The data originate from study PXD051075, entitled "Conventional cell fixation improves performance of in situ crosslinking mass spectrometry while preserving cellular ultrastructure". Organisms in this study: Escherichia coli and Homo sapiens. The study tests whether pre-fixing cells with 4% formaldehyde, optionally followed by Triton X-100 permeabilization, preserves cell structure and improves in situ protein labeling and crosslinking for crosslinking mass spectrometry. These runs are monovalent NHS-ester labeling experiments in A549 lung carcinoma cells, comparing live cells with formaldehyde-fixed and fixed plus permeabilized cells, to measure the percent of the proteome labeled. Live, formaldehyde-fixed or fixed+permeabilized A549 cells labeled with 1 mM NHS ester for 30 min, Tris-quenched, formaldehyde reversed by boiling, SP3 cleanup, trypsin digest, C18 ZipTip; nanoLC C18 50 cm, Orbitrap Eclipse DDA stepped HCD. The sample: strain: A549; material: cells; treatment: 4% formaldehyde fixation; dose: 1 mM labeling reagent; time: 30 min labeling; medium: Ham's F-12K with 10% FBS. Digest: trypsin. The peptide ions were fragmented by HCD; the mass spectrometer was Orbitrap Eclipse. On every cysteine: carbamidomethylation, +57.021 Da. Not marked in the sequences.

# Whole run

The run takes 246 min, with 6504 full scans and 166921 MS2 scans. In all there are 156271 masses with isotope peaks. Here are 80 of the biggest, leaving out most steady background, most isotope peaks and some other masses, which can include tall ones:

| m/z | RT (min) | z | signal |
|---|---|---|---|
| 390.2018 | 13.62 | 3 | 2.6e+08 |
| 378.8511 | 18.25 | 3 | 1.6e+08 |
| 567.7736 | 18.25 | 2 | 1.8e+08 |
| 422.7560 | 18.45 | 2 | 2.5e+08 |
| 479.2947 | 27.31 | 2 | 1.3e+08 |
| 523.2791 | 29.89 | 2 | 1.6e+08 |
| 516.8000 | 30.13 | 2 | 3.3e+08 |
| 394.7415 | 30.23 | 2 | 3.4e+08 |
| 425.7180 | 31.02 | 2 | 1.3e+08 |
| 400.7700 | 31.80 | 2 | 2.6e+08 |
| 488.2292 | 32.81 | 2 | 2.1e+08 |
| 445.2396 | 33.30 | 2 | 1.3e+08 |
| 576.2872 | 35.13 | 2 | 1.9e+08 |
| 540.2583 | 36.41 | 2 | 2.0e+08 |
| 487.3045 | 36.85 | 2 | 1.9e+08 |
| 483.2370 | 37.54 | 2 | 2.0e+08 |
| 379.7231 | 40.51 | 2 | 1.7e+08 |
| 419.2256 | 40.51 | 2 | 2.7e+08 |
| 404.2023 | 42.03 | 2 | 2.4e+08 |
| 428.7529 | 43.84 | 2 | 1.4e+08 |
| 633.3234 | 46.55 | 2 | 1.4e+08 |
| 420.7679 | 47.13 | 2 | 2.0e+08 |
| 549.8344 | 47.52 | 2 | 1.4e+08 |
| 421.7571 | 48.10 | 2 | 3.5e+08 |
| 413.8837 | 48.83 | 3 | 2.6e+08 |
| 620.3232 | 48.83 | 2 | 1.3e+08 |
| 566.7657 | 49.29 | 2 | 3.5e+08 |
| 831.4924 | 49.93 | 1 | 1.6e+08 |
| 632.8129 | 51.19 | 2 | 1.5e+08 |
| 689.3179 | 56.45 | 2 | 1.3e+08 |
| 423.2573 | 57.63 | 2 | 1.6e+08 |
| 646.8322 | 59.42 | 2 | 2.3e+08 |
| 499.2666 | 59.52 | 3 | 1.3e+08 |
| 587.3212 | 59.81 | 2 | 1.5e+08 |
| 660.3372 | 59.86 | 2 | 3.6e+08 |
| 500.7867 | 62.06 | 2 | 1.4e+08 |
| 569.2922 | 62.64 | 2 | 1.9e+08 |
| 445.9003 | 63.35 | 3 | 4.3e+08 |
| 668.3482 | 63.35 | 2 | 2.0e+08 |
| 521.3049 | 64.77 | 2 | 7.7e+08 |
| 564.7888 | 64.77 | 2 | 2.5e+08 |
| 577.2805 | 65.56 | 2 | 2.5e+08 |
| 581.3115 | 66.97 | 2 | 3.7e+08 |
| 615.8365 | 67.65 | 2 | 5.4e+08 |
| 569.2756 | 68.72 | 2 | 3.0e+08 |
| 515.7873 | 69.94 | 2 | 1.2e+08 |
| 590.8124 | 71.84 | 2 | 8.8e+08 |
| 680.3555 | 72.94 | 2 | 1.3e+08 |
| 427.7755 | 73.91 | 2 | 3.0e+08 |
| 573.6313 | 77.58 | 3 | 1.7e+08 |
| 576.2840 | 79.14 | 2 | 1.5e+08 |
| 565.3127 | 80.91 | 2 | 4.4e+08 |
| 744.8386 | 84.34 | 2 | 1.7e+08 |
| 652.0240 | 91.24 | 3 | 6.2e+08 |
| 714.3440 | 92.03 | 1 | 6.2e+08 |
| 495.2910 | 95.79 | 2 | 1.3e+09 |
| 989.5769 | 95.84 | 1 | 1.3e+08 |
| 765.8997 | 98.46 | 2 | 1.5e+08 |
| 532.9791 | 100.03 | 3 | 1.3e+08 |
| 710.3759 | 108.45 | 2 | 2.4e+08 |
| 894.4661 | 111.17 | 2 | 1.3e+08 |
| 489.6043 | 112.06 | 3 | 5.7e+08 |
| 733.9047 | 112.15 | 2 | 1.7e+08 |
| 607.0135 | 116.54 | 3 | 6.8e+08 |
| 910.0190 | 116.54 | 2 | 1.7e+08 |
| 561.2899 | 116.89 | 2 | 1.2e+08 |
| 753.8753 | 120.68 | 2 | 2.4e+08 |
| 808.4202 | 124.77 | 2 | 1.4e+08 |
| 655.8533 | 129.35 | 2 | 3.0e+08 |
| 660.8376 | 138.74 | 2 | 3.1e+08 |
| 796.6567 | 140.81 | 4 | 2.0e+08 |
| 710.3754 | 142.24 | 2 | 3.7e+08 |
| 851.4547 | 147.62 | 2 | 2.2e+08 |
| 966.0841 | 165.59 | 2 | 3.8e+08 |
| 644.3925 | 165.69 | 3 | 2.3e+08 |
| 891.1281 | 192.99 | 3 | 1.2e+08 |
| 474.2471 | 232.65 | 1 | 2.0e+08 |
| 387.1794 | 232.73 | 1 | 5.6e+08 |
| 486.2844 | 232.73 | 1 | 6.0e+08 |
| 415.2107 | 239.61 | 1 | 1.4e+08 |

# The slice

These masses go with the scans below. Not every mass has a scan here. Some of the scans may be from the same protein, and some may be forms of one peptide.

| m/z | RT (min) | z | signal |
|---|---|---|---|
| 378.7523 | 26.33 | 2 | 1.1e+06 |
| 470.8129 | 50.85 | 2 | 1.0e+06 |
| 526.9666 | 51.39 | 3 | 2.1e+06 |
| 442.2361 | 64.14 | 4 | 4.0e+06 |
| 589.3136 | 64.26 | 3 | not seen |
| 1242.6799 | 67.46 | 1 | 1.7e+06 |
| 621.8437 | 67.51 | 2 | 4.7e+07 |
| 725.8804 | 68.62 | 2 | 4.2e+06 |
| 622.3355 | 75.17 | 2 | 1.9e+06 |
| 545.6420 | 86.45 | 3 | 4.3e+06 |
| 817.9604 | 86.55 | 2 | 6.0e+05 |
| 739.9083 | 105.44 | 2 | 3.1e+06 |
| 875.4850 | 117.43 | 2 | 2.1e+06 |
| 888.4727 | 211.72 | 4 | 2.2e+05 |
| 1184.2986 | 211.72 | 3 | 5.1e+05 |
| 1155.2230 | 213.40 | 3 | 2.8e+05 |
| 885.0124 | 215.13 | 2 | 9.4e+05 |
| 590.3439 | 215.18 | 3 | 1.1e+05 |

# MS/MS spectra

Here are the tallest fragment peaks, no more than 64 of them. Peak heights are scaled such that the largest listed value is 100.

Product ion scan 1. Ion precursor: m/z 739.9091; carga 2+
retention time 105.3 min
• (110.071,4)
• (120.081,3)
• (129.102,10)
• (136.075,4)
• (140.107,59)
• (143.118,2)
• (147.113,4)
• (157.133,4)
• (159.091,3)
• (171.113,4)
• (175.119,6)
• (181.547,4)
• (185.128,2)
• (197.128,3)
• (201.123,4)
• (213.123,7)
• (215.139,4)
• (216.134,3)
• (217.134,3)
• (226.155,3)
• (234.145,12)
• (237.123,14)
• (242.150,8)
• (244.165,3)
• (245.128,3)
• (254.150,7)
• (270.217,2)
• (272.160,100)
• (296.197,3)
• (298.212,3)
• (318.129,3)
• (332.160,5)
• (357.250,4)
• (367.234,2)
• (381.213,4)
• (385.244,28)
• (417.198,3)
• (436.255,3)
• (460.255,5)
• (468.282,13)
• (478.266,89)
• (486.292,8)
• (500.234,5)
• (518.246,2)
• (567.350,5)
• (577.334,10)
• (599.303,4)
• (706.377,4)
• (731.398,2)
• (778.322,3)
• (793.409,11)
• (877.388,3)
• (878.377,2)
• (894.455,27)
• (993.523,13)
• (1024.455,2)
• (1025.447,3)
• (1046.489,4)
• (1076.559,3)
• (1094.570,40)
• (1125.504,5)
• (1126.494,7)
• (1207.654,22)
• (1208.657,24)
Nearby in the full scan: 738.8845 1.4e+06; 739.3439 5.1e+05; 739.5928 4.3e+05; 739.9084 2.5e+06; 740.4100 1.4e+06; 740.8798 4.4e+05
Fragment annotation: imm. F at 120.081, y1-H2O at 129.102, y1 at 147.113, VP internal at 197.128, TV internal at 201.123, IT internal at 215.139, y2-H2O at 216.134, PF-CO internal at 217.134, y2 at 234.145, a2 at 244.165, PF internal at 245.128, b2-H2O at 254.150, K(+56.03)I-CO internal at 270.217, b2 at 272.160, K(+56.03)I internal at 298.212, TSE internal at 318.129, PFS internal at 332.160, a3 at 357.250, b3-H2O at 367.234, y3 at 381.213, b3 at 385.244, VTSE internal at 417.198, y4-H2O at 460.255, b4-H2O at 468.282, y4 at 478.266, b4 at 486.292, b5-H2O at 567.350, y5 at 577.334, y6 at 706.377, parent-NH3^2+ at 731.398, y7 at 793.409, y8 at 894.455, y9 at 993.523, y10-H2O at 1076.559, y10 at 1094.570, y11 at 1207.654, y11 13C at 1208.657
Potential peptides: {"SK(+56.03)ITVTSEVPFSK": "high, 90%"}
From: Large ribosomal subunit protein eL22 (RPL22, P35268)

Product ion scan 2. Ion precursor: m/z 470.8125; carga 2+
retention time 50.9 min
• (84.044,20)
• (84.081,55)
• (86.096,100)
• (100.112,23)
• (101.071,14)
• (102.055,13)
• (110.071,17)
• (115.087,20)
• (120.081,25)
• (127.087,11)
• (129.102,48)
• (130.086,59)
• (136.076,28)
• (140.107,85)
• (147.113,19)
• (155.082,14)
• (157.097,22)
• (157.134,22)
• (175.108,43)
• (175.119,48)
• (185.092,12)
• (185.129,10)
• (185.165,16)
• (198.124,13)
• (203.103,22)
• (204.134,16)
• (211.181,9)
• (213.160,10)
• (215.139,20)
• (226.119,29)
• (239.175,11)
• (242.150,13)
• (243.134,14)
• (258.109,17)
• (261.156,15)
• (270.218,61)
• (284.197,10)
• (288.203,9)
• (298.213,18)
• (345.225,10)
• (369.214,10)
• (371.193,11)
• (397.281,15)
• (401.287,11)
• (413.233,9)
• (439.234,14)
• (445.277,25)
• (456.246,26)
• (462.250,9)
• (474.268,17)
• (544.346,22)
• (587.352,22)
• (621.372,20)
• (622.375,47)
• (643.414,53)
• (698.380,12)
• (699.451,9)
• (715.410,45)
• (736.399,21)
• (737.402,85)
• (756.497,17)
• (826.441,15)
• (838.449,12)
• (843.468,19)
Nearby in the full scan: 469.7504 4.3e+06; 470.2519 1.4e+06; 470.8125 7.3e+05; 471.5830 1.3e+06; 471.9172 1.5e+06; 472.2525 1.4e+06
Fragment annotation: imm. K-NH3 at 84.081, imm. L/I at 86.096, y1-H2O at 129.102, y1-NH3 at 130.086, y1 at 147.113, a1 at 157.134, y2 at 204.134, y3 at 261.156, a2 at 270.218, b2 at 298.213, b3 at 397.281, y4 at 445.277, y5 at 544.346, y6 at 643.414, y7 at 756.497
Potential peptides: {"K(+56.03)LVVK(+56.03)GGK": "high, 85%"}
From: Large ribosomal subunit protein eL22 (RPL22, P35268)

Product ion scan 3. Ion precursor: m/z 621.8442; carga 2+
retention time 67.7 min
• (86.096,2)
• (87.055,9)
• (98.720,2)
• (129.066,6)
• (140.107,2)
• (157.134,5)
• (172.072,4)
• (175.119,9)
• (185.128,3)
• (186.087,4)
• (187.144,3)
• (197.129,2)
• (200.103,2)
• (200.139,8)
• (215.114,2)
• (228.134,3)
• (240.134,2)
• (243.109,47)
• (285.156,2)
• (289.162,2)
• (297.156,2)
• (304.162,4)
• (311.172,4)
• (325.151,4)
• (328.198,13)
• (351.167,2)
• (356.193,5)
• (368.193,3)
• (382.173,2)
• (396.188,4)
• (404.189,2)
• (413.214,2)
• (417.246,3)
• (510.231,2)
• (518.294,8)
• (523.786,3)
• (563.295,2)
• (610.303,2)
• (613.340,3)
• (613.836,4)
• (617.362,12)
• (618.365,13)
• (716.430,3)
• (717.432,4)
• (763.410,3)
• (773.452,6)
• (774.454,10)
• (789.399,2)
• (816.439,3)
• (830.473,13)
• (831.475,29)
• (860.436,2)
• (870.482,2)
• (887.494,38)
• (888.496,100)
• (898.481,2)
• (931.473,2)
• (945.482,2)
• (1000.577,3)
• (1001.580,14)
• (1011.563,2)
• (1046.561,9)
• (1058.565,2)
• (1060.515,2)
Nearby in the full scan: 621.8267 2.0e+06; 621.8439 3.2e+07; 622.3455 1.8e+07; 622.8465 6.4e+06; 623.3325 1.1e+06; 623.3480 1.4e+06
Fragment annotation: imm. L/I at 86.096, imm. N at 87.055, b2 at 129.066, GGG internal at 172.072, y1 at 175.119, a3 at 215.114, LGG internal at 228.134, b3 at 243.109, GNL internal at 285.156, y2 at 304.162, a4 at 328.198, b4 at 356.193, b5-NH3 at 396.188, b5 at 413.214, y3 at 417.246, b7-NH3 at 510.231, y4 at 518.294, y5 at 617.362, y6 at 716.430, y7 at 773.452, y8 at 830.473, y9 at 887.494, y10 at 1000.577
Potential peptides: {"AGNLGGGVVTIER": "very high, 99%"}
From: Large ribosomal subunit protein eL22 (RPL22, P35268)

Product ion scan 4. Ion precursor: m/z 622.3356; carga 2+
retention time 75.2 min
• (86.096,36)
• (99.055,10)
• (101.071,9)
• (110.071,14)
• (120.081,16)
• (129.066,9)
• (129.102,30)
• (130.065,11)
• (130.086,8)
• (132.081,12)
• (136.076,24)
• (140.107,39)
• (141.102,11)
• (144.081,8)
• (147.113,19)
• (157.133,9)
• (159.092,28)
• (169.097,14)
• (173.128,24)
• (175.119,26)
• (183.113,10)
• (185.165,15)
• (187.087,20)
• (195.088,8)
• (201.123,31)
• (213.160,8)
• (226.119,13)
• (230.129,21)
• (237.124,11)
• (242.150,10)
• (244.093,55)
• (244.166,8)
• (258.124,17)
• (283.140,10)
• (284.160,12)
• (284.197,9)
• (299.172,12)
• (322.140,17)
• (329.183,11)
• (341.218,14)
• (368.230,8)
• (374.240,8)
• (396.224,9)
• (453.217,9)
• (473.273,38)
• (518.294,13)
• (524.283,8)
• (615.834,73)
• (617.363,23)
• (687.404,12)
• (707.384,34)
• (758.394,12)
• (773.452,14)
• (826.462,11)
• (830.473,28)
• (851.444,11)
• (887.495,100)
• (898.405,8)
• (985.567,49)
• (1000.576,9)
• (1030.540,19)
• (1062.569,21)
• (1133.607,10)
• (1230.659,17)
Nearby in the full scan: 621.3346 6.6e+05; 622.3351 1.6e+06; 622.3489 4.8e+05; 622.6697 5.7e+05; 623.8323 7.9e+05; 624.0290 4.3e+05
Against scan 3, this peptide measures about 0.98 Da heavier. Shared peaks include that scan's b2, y1, y4, y5, y7, y8, y9 and y10. Shifted by that mass: scan 3's b3 to 244.093.
Fragment annotation: imm. L/I at 86.096, a2 at 101.071, b2 at 129.066, y1 at 175.119, b3 at 244.093, y4 at 518.294, y5 at 617.363, y7 at 773.452, y8 at 830.473, y9 at 887.495, y10 at 1000.576
Potential peptides: {"AGN(+0.98)LGGGVVTIER": "very high, 98%"}
From: Large ribosomal subunit protein eL22 (RPL22, P35268)

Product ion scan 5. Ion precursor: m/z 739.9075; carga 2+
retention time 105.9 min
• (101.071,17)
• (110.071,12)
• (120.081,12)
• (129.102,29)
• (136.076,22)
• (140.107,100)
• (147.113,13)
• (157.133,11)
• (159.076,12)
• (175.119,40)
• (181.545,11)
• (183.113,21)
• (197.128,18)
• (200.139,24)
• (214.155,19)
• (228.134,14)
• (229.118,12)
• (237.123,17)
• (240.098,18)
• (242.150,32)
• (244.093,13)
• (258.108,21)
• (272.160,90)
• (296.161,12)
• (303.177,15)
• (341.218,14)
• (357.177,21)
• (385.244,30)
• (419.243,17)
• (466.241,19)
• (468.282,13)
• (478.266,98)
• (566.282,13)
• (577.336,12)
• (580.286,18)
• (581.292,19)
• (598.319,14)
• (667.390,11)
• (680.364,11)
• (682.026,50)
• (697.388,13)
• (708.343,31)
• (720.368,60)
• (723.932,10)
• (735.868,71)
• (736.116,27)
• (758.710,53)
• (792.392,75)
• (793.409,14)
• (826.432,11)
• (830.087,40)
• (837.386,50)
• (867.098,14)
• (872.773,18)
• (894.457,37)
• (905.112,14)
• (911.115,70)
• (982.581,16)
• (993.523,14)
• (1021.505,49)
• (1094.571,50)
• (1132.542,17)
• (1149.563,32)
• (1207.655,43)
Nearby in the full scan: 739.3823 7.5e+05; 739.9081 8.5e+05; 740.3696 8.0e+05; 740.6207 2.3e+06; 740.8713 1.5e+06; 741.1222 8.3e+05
Same precursor as scan 1. Shared peaks include that scan's y1, y4, y5, y7, y8, y9, y10 and y11.
Fragment annotation: imm. F at 120.081, y1-H2O at 129.102, y1 at 147.113, b2 at 272.160, b3 at 385.244, b4-H2O at 468.282, y4 at 478.266, y5 at 577.336, y7 at 793.409, y8 at 894.457, y9 at 993.523, y10 at 1094.571, y11 at 1207.655
Potential peptides: {"SK(+56.03)ITVTSEVPFSK": "high, 90%"}
From: Large ribosomal subunit protein eL22 (RPL22, P35268)

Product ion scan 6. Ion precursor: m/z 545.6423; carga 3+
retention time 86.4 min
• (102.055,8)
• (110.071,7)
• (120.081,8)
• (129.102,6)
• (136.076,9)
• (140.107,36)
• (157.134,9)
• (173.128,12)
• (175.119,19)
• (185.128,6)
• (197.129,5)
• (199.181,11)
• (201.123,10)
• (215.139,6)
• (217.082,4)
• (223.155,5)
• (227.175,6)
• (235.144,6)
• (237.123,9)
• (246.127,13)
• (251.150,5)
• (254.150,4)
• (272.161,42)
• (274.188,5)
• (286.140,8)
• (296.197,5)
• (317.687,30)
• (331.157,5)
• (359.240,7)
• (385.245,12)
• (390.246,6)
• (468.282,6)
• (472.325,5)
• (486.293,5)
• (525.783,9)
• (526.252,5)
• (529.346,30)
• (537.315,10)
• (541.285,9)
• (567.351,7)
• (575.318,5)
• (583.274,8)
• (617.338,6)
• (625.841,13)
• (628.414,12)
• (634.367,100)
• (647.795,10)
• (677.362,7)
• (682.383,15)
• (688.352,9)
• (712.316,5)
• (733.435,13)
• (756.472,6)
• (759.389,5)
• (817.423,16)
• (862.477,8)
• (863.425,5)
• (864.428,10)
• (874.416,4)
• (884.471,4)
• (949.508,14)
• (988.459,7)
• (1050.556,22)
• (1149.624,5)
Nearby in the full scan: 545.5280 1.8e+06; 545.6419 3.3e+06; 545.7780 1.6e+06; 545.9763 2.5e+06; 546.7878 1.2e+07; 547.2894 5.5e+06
Relative to scan 1, the neutral mass is about 156.10 Da heavier. Recurring here: scan 1's b2, b3 and b4. Shifted by that mass: that scan's y2 to 390.246 (y3 here), y3 to 537.315 (y4 here), y4 to 634.367 (y5 here), y5 to 733.435 (y6 here), y6 to 862.477 (y7 here).
Fragment annotation: imm. E at 102.055, imm. F at 120.081, TV-CO internal at 173.128, y1 at 175.119, VP internal at 197.129, TV internal at 201.123, IT internal at 215.139, SE internal at 217.082, b2-H2O at 254.150, b2 at 272.161, y5^2+ at 317.687, b3 at 385.245, y3 at 390.246, b4-H2O at 468.282, b4 at 486.293, y9^2+ at 525.783, y4 at 537.315, b5-H2O at 567.351, y10^2+ at 575.318, y5-NH3 at 617.338, y11^2+ at 625.841, y5 at 634.367, y12^2+ at 682.383, y6 at 733.435, y7 at 862.477, b8-H2O at 884.471, y8 at 949.508, y9 at 1050.556, y10 at 1149.624
Potential peptides: {"SK(+56.03)ITVTSEVPFSKR": "high, 90%"}
From: Large ribosomal subunit protein eL22 (RPL22, P35268)

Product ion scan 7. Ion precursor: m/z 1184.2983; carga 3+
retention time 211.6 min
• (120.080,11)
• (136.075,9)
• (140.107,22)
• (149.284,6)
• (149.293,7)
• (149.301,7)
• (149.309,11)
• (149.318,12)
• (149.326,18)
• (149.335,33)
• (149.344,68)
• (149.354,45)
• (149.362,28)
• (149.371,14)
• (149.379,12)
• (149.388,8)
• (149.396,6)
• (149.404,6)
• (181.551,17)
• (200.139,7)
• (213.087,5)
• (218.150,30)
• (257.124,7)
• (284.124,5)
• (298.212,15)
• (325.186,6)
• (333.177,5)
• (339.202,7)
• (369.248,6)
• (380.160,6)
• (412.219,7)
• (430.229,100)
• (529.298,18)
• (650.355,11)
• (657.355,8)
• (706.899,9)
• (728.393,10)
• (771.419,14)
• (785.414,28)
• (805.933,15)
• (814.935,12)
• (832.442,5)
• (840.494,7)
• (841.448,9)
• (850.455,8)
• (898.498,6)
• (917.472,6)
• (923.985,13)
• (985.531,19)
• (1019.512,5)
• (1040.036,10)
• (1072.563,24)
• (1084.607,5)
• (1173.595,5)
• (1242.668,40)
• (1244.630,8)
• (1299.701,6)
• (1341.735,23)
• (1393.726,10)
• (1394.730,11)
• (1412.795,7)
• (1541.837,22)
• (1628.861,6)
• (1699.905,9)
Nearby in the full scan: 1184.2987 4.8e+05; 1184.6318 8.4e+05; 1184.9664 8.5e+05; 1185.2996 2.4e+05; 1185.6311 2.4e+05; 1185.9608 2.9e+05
Fragment annotation: imm. F at 120.080, imm. Y at 136.075, y2-H2O at 200.139, PD internal at 213.087, y2 at 218.150, GAQ internal at 257.124, PDA internal at 284.124, b2 at 298.212, QVP internal at 325.186, y3 at 333.177, b3 at 369.248, y4-H2O at 412.219, y4 at 430.229, y5 at 529.298, b11^2+ at 650.355, y6 at 657.355, b12^2+ at 706.899, y7 at 728.393, b13^2+ at 771.419, y8 at 785.414, b14-H2O^2+ at 805.933, b14^2+ at 814.935, b7 at 840.494, b15-H2O^2+ at 841.448, b15^2+ at 850.455, y9 at 898.498, b16^2+ at 923.985, y10 at 985.531, b18-H2O^2+ at 1040.036, y11 at 1072.563, b9 at 1084.607, y13 at 1242.668, b11 at 1299.701, y14 at 1341.735, b12 at 1412.795, b13 at 1541.837, b14 at 1628.861, b15 at 1699.905
Potential peptides: {"LK(+56.03)ASLDRPFTNLESAFYSIVGLSSLGAQVPDAK": "high, 90%"}
From: Dolichyl-diphosphooligosaccharide--protein glycosyltransferase subunit 2 (RPN2, P04844)

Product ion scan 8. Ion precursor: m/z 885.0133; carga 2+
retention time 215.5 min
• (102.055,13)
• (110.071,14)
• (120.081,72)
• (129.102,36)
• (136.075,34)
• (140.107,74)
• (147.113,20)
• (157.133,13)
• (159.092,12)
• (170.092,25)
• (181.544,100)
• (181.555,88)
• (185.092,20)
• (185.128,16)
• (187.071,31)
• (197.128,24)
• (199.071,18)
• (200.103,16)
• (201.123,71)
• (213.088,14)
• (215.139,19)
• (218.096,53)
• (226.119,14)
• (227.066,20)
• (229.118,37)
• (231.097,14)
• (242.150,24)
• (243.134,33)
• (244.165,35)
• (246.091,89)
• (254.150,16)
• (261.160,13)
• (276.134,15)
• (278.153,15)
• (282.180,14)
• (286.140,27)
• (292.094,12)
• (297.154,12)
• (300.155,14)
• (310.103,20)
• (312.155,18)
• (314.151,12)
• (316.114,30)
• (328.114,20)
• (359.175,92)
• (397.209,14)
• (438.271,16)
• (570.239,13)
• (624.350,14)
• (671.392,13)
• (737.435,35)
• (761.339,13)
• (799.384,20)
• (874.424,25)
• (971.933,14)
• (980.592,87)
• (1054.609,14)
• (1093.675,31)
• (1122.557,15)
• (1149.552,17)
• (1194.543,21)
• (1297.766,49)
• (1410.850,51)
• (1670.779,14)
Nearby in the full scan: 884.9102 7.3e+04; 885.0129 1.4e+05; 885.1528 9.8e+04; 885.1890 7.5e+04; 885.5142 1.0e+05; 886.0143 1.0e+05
Fragment annotation: imm. F at 120.081, y1-H2O at 129.102, y1 at 147.113, imm. W at 159.092, a2 at 218.096, y2 at 244.165, b2 at 246.091, b3 at 359.175, PVLQ internal at 438.271, PVLQW internal at 624.350, y5 at 671.392, PVLQWL internal at 737.435, y8 at 980.592, y9 at 1093.675, y11 at 1297.766, y12 at 1410.850
Potential peptides: {"NMILGFLPVLQWLPK": "very high, 99%"}
From: Sulfate transporter (SLC26A2, P50443)

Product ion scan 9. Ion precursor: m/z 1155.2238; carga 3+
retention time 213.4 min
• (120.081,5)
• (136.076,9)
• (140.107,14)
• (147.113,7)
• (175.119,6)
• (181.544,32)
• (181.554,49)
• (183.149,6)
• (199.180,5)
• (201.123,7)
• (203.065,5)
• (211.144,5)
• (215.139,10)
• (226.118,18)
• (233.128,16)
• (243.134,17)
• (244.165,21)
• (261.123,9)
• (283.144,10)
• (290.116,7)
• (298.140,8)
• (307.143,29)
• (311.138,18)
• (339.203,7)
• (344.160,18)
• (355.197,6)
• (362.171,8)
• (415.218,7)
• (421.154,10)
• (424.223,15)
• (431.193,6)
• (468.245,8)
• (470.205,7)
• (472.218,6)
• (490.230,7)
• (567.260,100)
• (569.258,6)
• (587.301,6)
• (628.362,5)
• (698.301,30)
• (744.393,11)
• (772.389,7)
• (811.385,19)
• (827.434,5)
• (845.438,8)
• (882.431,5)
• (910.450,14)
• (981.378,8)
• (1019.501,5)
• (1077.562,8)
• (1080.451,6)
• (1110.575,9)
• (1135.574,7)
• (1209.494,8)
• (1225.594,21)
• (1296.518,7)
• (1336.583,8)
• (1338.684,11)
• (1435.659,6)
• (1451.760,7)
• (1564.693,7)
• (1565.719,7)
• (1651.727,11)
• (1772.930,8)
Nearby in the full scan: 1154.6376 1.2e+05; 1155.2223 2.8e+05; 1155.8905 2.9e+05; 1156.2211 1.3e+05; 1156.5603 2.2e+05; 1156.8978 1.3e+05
Fragment annotation: imm. Y at 136.076, y1 at 147.113, LP-CO internal at 183.149, SL internal at 201.123, SD internal at 203.065, LP internal at 211.144, a2 at 215.139, PQ internal at 226.118, PY-CO internal at 233.128, b2 at 243.134, PY internal at 261.123, y2-NH3 at 290.116, y2 at 307.143, LPQ internal at 339.203, PYT-H2O internal at 344.160, PYT internal at 362.171, DSLV internal at 415.218, PYC internal at 421.154, ELPQ internal at 468.245, y3 at 470.205, PQYT internal at 490.230, y4 at 567.260, y5 at 698.301, b6 at 744.393, y6 at 811.385, b7-H2O at 827.434, b7 at 845.438, y7 at 910.450, b9 at 1019.501, y9 at 1110.575, y10 at 1225.594, b12 at 1336.583, y11 at 1338.684, b13 at 1435.659, y12 at 1451.760, b14 at 1564.693, b15 at 1651.727
Potential peptides: {"LELPQYTSSDSDVESPYTLIDSLVLMPYCK": "very high, 99%"}
From: Laminin subunit beta-1 (LAMB1, P07942)

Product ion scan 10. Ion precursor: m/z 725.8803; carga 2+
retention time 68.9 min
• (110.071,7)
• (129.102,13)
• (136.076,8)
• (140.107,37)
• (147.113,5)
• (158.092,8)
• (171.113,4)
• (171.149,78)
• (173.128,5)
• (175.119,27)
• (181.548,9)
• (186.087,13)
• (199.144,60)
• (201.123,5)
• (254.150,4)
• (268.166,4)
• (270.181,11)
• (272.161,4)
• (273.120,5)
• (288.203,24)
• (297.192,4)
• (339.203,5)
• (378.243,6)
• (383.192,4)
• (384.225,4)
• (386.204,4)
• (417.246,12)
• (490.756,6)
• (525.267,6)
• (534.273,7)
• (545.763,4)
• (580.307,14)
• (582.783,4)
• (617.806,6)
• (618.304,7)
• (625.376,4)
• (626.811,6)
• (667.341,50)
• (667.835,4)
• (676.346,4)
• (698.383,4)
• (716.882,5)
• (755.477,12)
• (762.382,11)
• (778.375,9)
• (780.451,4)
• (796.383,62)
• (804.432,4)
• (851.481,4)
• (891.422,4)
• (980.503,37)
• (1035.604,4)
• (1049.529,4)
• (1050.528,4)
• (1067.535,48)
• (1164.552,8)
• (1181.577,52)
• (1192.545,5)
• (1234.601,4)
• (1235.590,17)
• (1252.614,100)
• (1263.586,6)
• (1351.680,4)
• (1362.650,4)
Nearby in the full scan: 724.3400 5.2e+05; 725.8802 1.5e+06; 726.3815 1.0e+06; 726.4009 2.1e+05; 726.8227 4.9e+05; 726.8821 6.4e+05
Fragment annotation: imm. Y at 136.076, y1-NH3 at 158.092, VA internal at 171.113, a2 at 171.149, y1 at 175.119, AN internal at 186.087, b2 at 199.144, SK(+56.03)-H2O internal at 254.150, b3 at 270.181, SK(+56.03) internal at 272.161, ANS internal at 273.120, y2 at 288.203, b4 at 384.225, NSK(+56.03) internal at 386.204, y3 at 417.246, y7^2+ at 490.756, y8-H2O^2+ at 525.267, y8^2+ at 534.273, y4 at 580.307, y9-NH3^2+ at 582.783, y10-H2O^2+ at 617.806, y10-NH3^2+ at 618.304, y10^2+ at 626.811, y5 at 667.341, y11-NH3^2+ at 667.835, y11^2+ at 676.346, y6-H2O at 778.375, y6 at 796.383, y7 at 980.503, y8-H2O at 1049.529, y8-H2O 13C at 1050.528, y8 at 1067.535, y9-NH3 at 1164.552, y9 at 1181.577, y10-H2O at 1234.601, y10-NH3 at 1235.590, y10 at 1252.614, y11 at 1351.680
Potential peptides: {"VVANSK(+56.03)ESYELR": "high, 90%"}
From: Large ribosomal subunit protein eL22 (RPL22, P35268)

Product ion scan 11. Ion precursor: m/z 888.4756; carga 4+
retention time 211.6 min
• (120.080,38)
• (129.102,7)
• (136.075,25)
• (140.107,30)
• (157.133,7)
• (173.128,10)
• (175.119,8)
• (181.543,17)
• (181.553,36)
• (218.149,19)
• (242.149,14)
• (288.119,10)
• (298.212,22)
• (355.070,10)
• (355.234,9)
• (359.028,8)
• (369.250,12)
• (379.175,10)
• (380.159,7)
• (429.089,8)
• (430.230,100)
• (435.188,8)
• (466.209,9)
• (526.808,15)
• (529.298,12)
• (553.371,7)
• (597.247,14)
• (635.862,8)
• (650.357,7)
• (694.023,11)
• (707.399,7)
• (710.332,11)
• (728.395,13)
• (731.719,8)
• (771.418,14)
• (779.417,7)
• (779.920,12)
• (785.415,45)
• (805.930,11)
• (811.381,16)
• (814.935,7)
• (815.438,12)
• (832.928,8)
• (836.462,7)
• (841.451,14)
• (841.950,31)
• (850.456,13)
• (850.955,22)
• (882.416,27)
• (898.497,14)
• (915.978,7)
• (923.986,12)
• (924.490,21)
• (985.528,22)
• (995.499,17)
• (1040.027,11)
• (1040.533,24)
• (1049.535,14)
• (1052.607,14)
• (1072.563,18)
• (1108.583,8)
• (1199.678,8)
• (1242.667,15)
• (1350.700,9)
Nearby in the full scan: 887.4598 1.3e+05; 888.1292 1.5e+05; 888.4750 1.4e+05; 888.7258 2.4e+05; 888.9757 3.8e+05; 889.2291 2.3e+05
The same neutral mass as scan 7, in a different charge state and at about the same time. Recurring here: that scan's y4, y5, y7, y8, y9, y10, y11 and y13.
Fragment annotation: imm. F at 120.080, y1-H2O at 129.102, imm. Y at 136.075, y2 at 218.149, LGA internal at 242.149, ESA internal at 288.119, b2 at 298.212, b3 at 369.250, y4 at 430.230, ESAF internal at 435.188, y5 at 529.298, b11^2+ at 650.357, y7 at 728.395, b13^2+ at 771.418, y8 at 785.415, b14-H2O^2+ at 805.930, b14^2+ at 814.935, b14^2+ 13C at 815.438, b15-H2O^2+ at 841.451, b15^2+ at 850.456, b15^2+ 13C at 850.955, y9 at 898.497, b16^2+ at 923.986, b16^2+ 13C at 924.490, y10 at 985.528, b18-H2O^2+ at 1040.027, b18-H2O^2+ 13C at 1040.533, y11 at 1072.563, y13 at 1242.667
Potential peptides: {"LK(+56.03)ASLDRPFTNLESAFYSIVGLSSLGAQVPDAK": "high, 90%"}
From: Dolichyl-diphosphooligosaccharide--protein glycosyltransferase subunit 2 (RPN2, P04844)

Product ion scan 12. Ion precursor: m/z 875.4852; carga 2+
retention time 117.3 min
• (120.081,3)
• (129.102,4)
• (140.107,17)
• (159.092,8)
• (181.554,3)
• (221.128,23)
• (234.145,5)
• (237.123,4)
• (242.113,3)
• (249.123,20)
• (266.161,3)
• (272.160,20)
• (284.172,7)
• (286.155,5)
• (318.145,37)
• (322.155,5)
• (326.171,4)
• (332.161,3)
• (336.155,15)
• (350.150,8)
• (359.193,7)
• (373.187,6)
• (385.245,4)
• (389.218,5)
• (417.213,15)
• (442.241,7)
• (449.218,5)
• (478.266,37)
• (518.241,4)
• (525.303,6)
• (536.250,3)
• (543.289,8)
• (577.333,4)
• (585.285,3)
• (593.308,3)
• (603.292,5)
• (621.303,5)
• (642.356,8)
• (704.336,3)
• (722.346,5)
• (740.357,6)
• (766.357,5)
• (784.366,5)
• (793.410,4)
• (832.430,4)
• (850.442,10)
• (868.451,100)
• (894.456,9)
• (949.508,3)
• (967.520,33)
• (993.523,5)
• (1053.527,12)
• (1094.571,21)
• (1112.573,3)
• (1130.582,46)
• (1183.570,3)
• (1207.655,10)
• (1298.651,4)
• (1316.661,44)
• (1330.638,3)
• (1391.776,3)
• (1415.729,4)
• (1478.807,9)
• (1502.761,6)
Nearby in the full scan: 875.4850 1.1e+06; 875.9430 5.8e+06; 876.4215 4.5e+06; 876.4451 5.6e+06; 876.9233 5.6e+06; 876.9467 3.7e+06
Compared with scan 1, this peptide measures about 271.15 Da heavier. Shared peaks include that scan's y2, y4, y5, y7, y8, y9, y10 and y11.
Fragment annotation: imm. F at 120.081, y1-H2O at 129.102, y2 at 234.145, b2 at 272.160, EVP internal at 326.171, PFS internal at 332.161, b3 at 359.193, SK(+56.03)I internal at 385.245, y4 at 478.266, b4-H2O at 525.303, y5 at 577.333, y7 at 793.410, y8 at 894.456, y9 at 993.523, y10 at 1094.571, y11 at 1207.655, y12 at 1391.776, y13 at 1478.807
Potential peptides: {"SK(+56.03)SK(+56.03)ITVTSEVPFSK": "high, 90%"}
From: Large ribosomal subunit protein eL22 (RPL22, P35268)

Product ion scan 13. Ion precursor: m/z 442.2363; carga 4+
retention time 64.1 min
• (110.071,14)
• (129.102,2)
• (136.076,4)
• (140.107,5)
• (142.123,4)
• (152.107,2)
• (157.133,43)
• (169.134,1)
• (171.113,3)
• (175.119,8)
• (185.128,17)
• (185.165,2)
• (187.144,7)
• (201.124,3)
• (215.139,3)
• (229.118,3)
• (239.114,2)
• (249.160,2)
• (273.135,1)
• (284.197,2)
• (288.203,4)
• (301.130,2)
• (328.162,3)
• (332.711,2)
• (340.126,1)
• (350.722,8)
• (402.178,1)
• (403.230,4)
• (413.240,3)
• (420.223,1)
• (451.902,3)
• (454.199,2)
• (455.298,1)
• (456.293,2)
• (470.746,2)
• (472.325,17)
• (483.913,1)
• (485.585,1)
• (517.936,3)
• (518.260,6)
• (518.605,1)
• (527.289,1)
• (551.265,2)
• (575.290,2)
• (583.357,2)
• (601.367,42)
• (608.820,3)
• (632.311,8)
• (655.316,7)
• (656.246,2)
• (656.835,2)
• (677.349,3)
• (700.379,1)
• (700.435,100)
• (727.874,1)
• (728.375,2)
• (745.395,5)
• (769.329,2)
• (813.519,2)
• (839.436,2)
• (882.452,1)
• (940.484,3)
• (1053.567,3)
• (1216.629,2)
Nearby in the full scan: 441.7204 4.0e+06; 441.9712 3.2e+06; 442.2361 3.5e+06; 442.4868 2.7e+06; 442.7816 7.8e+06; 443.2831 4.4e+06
Fragment annotation: imm. H at 110.071, imm. Y at 136.076, y1 at 175.119, a2 at 187.144, b2 at 215.139, a3 at 284.197, y5^2+ at 328.162, THY internal at 402.178, y3 at 403.230, b4 at 413.240, y6^2+ at 420.223, y10^3+ at 451.902, y7^2+ at 470.746, y11^3+ at 485.585, y12^3+ at 517.936, y4 at 518.260, y8^2+ at 527.289, y9^2+ at 608.820, y5 at 655.316, y10^2+ at 677.349, y11^2+ at 727.874, y11^2+ 13C at 728.375, y6 at 839.436, y7 at 940.484, y8 at 1053.567, y9 at 1216.629
Potential peptides: {"LTPTHYLTK(+56.03)HDVER": "high, 90%"}
From: Dolichyl-diphosphooligosaccharide--protein glycosyltransferase subunit 2 (RPN2, P04844)

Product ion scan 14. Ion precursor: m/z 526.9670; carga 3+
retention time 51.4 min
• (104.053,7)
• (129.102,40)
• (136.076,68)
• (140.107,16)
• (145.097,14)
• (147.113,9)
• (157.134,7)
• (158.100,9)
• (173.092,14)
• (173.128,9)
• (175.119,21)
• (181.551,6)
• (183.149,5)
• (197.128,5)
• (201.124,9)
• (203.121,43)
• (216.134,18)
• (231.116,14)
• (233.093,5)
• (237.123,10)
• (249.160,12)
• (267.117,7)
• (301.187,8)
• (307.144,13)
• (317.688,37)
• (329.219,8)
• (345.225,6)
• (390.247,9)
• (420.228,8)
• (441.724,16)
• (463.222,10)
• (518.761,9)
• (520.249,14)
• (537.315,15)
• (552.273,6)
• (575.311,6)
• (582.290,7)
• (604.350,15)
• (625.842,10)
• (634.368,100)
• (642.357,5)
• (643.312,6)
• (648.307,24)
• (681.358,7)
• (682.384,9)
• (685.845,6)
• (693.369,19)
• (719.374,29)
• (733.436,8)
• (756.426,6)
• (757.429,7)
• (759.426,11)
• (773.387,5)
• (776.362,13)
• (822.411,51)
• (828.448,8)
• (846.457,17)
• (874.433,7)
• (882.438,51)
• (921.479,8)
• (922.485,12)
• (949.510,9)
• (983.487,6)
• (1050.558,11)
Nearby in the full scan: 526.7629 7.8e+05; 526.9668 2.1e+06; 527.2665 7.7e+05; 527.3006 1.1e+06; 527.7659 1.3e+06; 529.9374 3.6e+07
Against scan 6, this peptide measures about 56.03 Da lighter. The peaks in common include that scan's y4, y5, y5^2+, y6, y8, y9, y11^2+ and y12^2+. Shifted by that mass: scan 6's b2 to 216.134, b3 to 329.219.
Fragment annotation: y1 at 175.119, b2 at 216.134, y5^2+ at 317.688, b3 at 329.219, y3 at 390.247, y4 at 537.315, y11^2+ at 625.842, y5 at 634.368, y12^2+ at 682.384, y6 at 733.436, b8-H2O at 828.448, b8 at 846.457, y8 at 949.510, y9 at 1050.558
Potential peptides: {"SKITVTSEVPFSKR": "very high, 99%"}
From: Large ribosomal subunit protein eL22 (RPL22, P35268)

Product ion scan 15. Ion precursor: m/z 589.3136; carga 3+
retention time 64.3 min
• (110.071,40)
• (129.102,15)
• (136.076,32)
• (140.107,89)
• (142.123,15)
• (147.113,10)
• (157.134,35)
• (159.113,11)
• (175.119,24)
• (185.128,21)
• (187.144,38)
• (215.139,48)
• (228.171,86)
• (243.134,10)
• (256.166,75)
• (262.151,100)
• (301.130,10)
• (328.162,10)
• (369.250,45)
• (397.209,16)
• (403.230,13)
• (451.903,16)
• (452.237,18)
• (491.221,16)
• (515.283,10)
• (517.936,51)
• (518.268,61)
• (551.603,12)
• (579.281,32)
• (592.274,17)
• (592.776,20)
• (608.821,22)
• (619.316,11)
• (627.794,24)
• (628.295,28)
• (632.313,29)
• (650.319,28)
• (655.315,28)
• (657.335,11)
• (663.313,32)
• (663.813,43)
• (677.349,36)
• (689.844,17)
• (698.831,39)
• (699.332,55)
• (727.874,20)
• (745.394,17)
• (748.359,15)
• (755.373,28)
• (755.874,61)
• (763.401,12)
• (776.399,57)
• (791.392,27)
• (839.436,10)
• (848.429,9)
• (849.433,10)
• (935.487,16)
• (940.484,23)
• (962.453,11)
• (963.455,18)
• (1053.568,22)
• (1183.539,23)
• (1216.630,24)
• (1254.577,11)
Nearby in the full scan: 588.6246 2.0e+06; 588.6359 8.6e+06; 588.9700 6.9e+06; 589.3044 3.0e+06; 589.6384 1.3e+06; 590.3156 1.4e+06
The same neutral mass as scan 13, in a different charge state and at about the same time. The peaks in common include scan 13's y6, y7, y8, y9, y9^2+, y10^2+, y11^2+ and y12^3+.
Fragment annotation: imm. H at 110.071, imm. Y at 136.076, y1 at 175.119, a2 at 187.144, b2 at 215.139, y5^2+ at 328.162, y3 at 403.230, y12^3+ at 517.936, y12^3+ 13C at 518.268, y9^2+ at 608.821, y5 at 655.315, y10^2+ at 677.349, y11^2+ at 727.874, y12^2+ at 776.399, y6 at 839.436, y7 at 940.484, y8 at 1053.568, y9 at 1216.630
Potential peptides: {"LTPTHYLTK(+56.03)HDVER": "high, 90%"}
From: Dolichyl-diphosphooligosaccharide--protein glycosyltransferase subunit 2 (RPN2, P04844)

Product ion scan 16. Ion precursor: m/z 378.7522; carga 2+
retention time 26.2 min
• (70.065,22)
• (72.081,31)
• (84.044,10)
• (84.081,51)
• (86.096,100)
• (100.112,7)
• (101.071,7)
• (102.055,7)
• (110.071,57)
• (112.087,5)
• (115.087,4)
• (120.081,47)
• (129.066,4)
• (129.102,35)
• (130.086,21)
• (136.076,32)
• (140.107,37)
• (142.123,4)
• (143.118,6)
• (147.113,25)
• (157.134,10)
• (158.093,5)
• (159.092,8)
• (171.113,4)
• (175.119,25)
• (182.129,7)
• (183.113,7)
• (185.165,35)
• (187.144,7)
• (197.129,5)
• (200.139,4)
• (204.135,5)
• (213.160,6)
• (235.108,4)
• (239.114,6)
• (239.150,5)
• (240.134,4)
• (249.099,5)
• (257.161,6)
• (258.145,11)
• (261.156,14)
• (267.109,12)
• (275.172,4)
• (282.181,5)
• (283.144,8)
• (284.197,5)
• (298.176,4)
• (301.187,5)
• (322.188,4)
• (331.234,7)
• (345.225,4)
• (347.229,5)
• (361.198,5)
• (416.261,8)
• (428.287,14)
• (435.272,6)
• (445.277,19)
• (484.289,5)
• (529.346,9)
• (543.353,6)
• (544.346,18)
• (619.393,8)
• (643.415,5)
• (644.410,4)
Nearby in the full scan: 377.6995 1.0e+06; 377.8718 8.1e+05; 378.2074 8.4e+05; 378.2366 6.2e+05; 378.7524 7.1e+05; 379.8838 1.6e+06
Relative to scan 2, this peptide measures about 184.12 Da lighter. Shared peaks include that scan's y1, y2, y3, y4, y5 and y6. Moved by the same mass: scan 2's b3 to 213.160 (b2 here).
Fragment annotation: imm. V at 72.081, imm. K-NH3 at 84.081, imm. L/I at 86.096, y1-H2O at 129.102, y1-NH3 at 130.086, y1 at 147.113, a2 at 185.165, y2 at 204.135, b2 at 213.160, y3 at 261.156, y4 at 445.277, y5 at 544.346, y6 at 643.415
Potential peptides: {"LVVK(+56.03)GGK": "high, 90%"}
From: Large ribosomal subunit protein eL22 (RPL22, P35268)

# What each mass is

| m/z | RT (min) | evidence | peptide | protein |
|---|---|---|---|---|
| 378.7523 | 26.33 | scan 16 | LVVK(+56.03)GGK | RPL22 |
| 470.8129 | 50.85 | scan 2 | K(+56.03)LVVK(+56.03)GGK | RPL22 |
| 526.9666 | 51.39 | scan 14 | SKITVTSEVPFSKR | RPL22 |
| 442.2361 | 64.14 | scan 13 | LTPTHYLTK(+56.03)HDVER | RPN2 |
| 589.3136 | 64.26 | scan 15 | LTPTHYLTK(+56.03)HDVER | RPN2 |
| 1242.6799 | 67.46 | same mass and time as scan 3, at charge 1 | AGNLGGGVVTIER | RPL22 |
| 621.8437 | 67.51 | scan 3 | AGNLGGGVVTIER | RPL22 |
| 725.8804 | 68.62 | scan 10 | VVANSK(+56.03)ESYELR | RPL22 |
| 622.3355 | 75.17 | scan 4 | AGN(+0.98)LGGGVVTIER | RPL22 |
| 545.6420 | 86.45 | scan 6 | SK(+56.03)ITVTSEVPFSKR | RPL22 |
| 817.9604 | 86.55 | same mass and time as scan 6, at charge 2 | SK(+56.03)ITVTSEVPFSKR | RPL22 |
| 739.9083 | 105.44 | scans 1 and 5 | SK(+56.03)ITVTSEVPFSK | RPL22 |
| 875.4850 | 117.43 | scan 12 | SK(+56.03)SK(+56.03)ITVTSEVPFSK | RPL22 |
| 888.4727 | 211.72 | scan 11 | LK(+56.03)ASLDRPFTNLESAFYSIVGLSSLGAQVPDAK | RPN2 |
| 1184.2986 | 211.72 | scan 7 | LK(+56.03)ASLDRPFTNLESAFYSIVGLSSLGAQVPDAK | RPN2 |
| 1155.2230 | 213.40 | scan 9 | LELPQYTSSDSDVESPYTLIDSLVLMPYCK | LAMB1 |
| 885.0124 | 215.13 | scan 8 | NMILGFLPVLQWLPK | SLC26A2 |
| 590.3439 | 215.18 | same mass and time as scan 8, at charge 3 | NMILGFLPVLQWLPK | SLC26A2 |

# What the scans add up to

- Scans 1, 2, 3, 4, 5, 6, 10, 12, 14 and 16: 7 peptides of Large ribosomal subunit protein eL22 (RPL22, P35268). These scans cover residues 6-13, 53-81 and 102-113 of its 128 residues.
- Scans 7, 11, 13 and 15: 2 peptides of Dolichyl-diphosphooligosaccharide--protein glycosyltransferase subunit 2 (RPN2, P04844). These scans cover residues 23-69 of its 631 residues.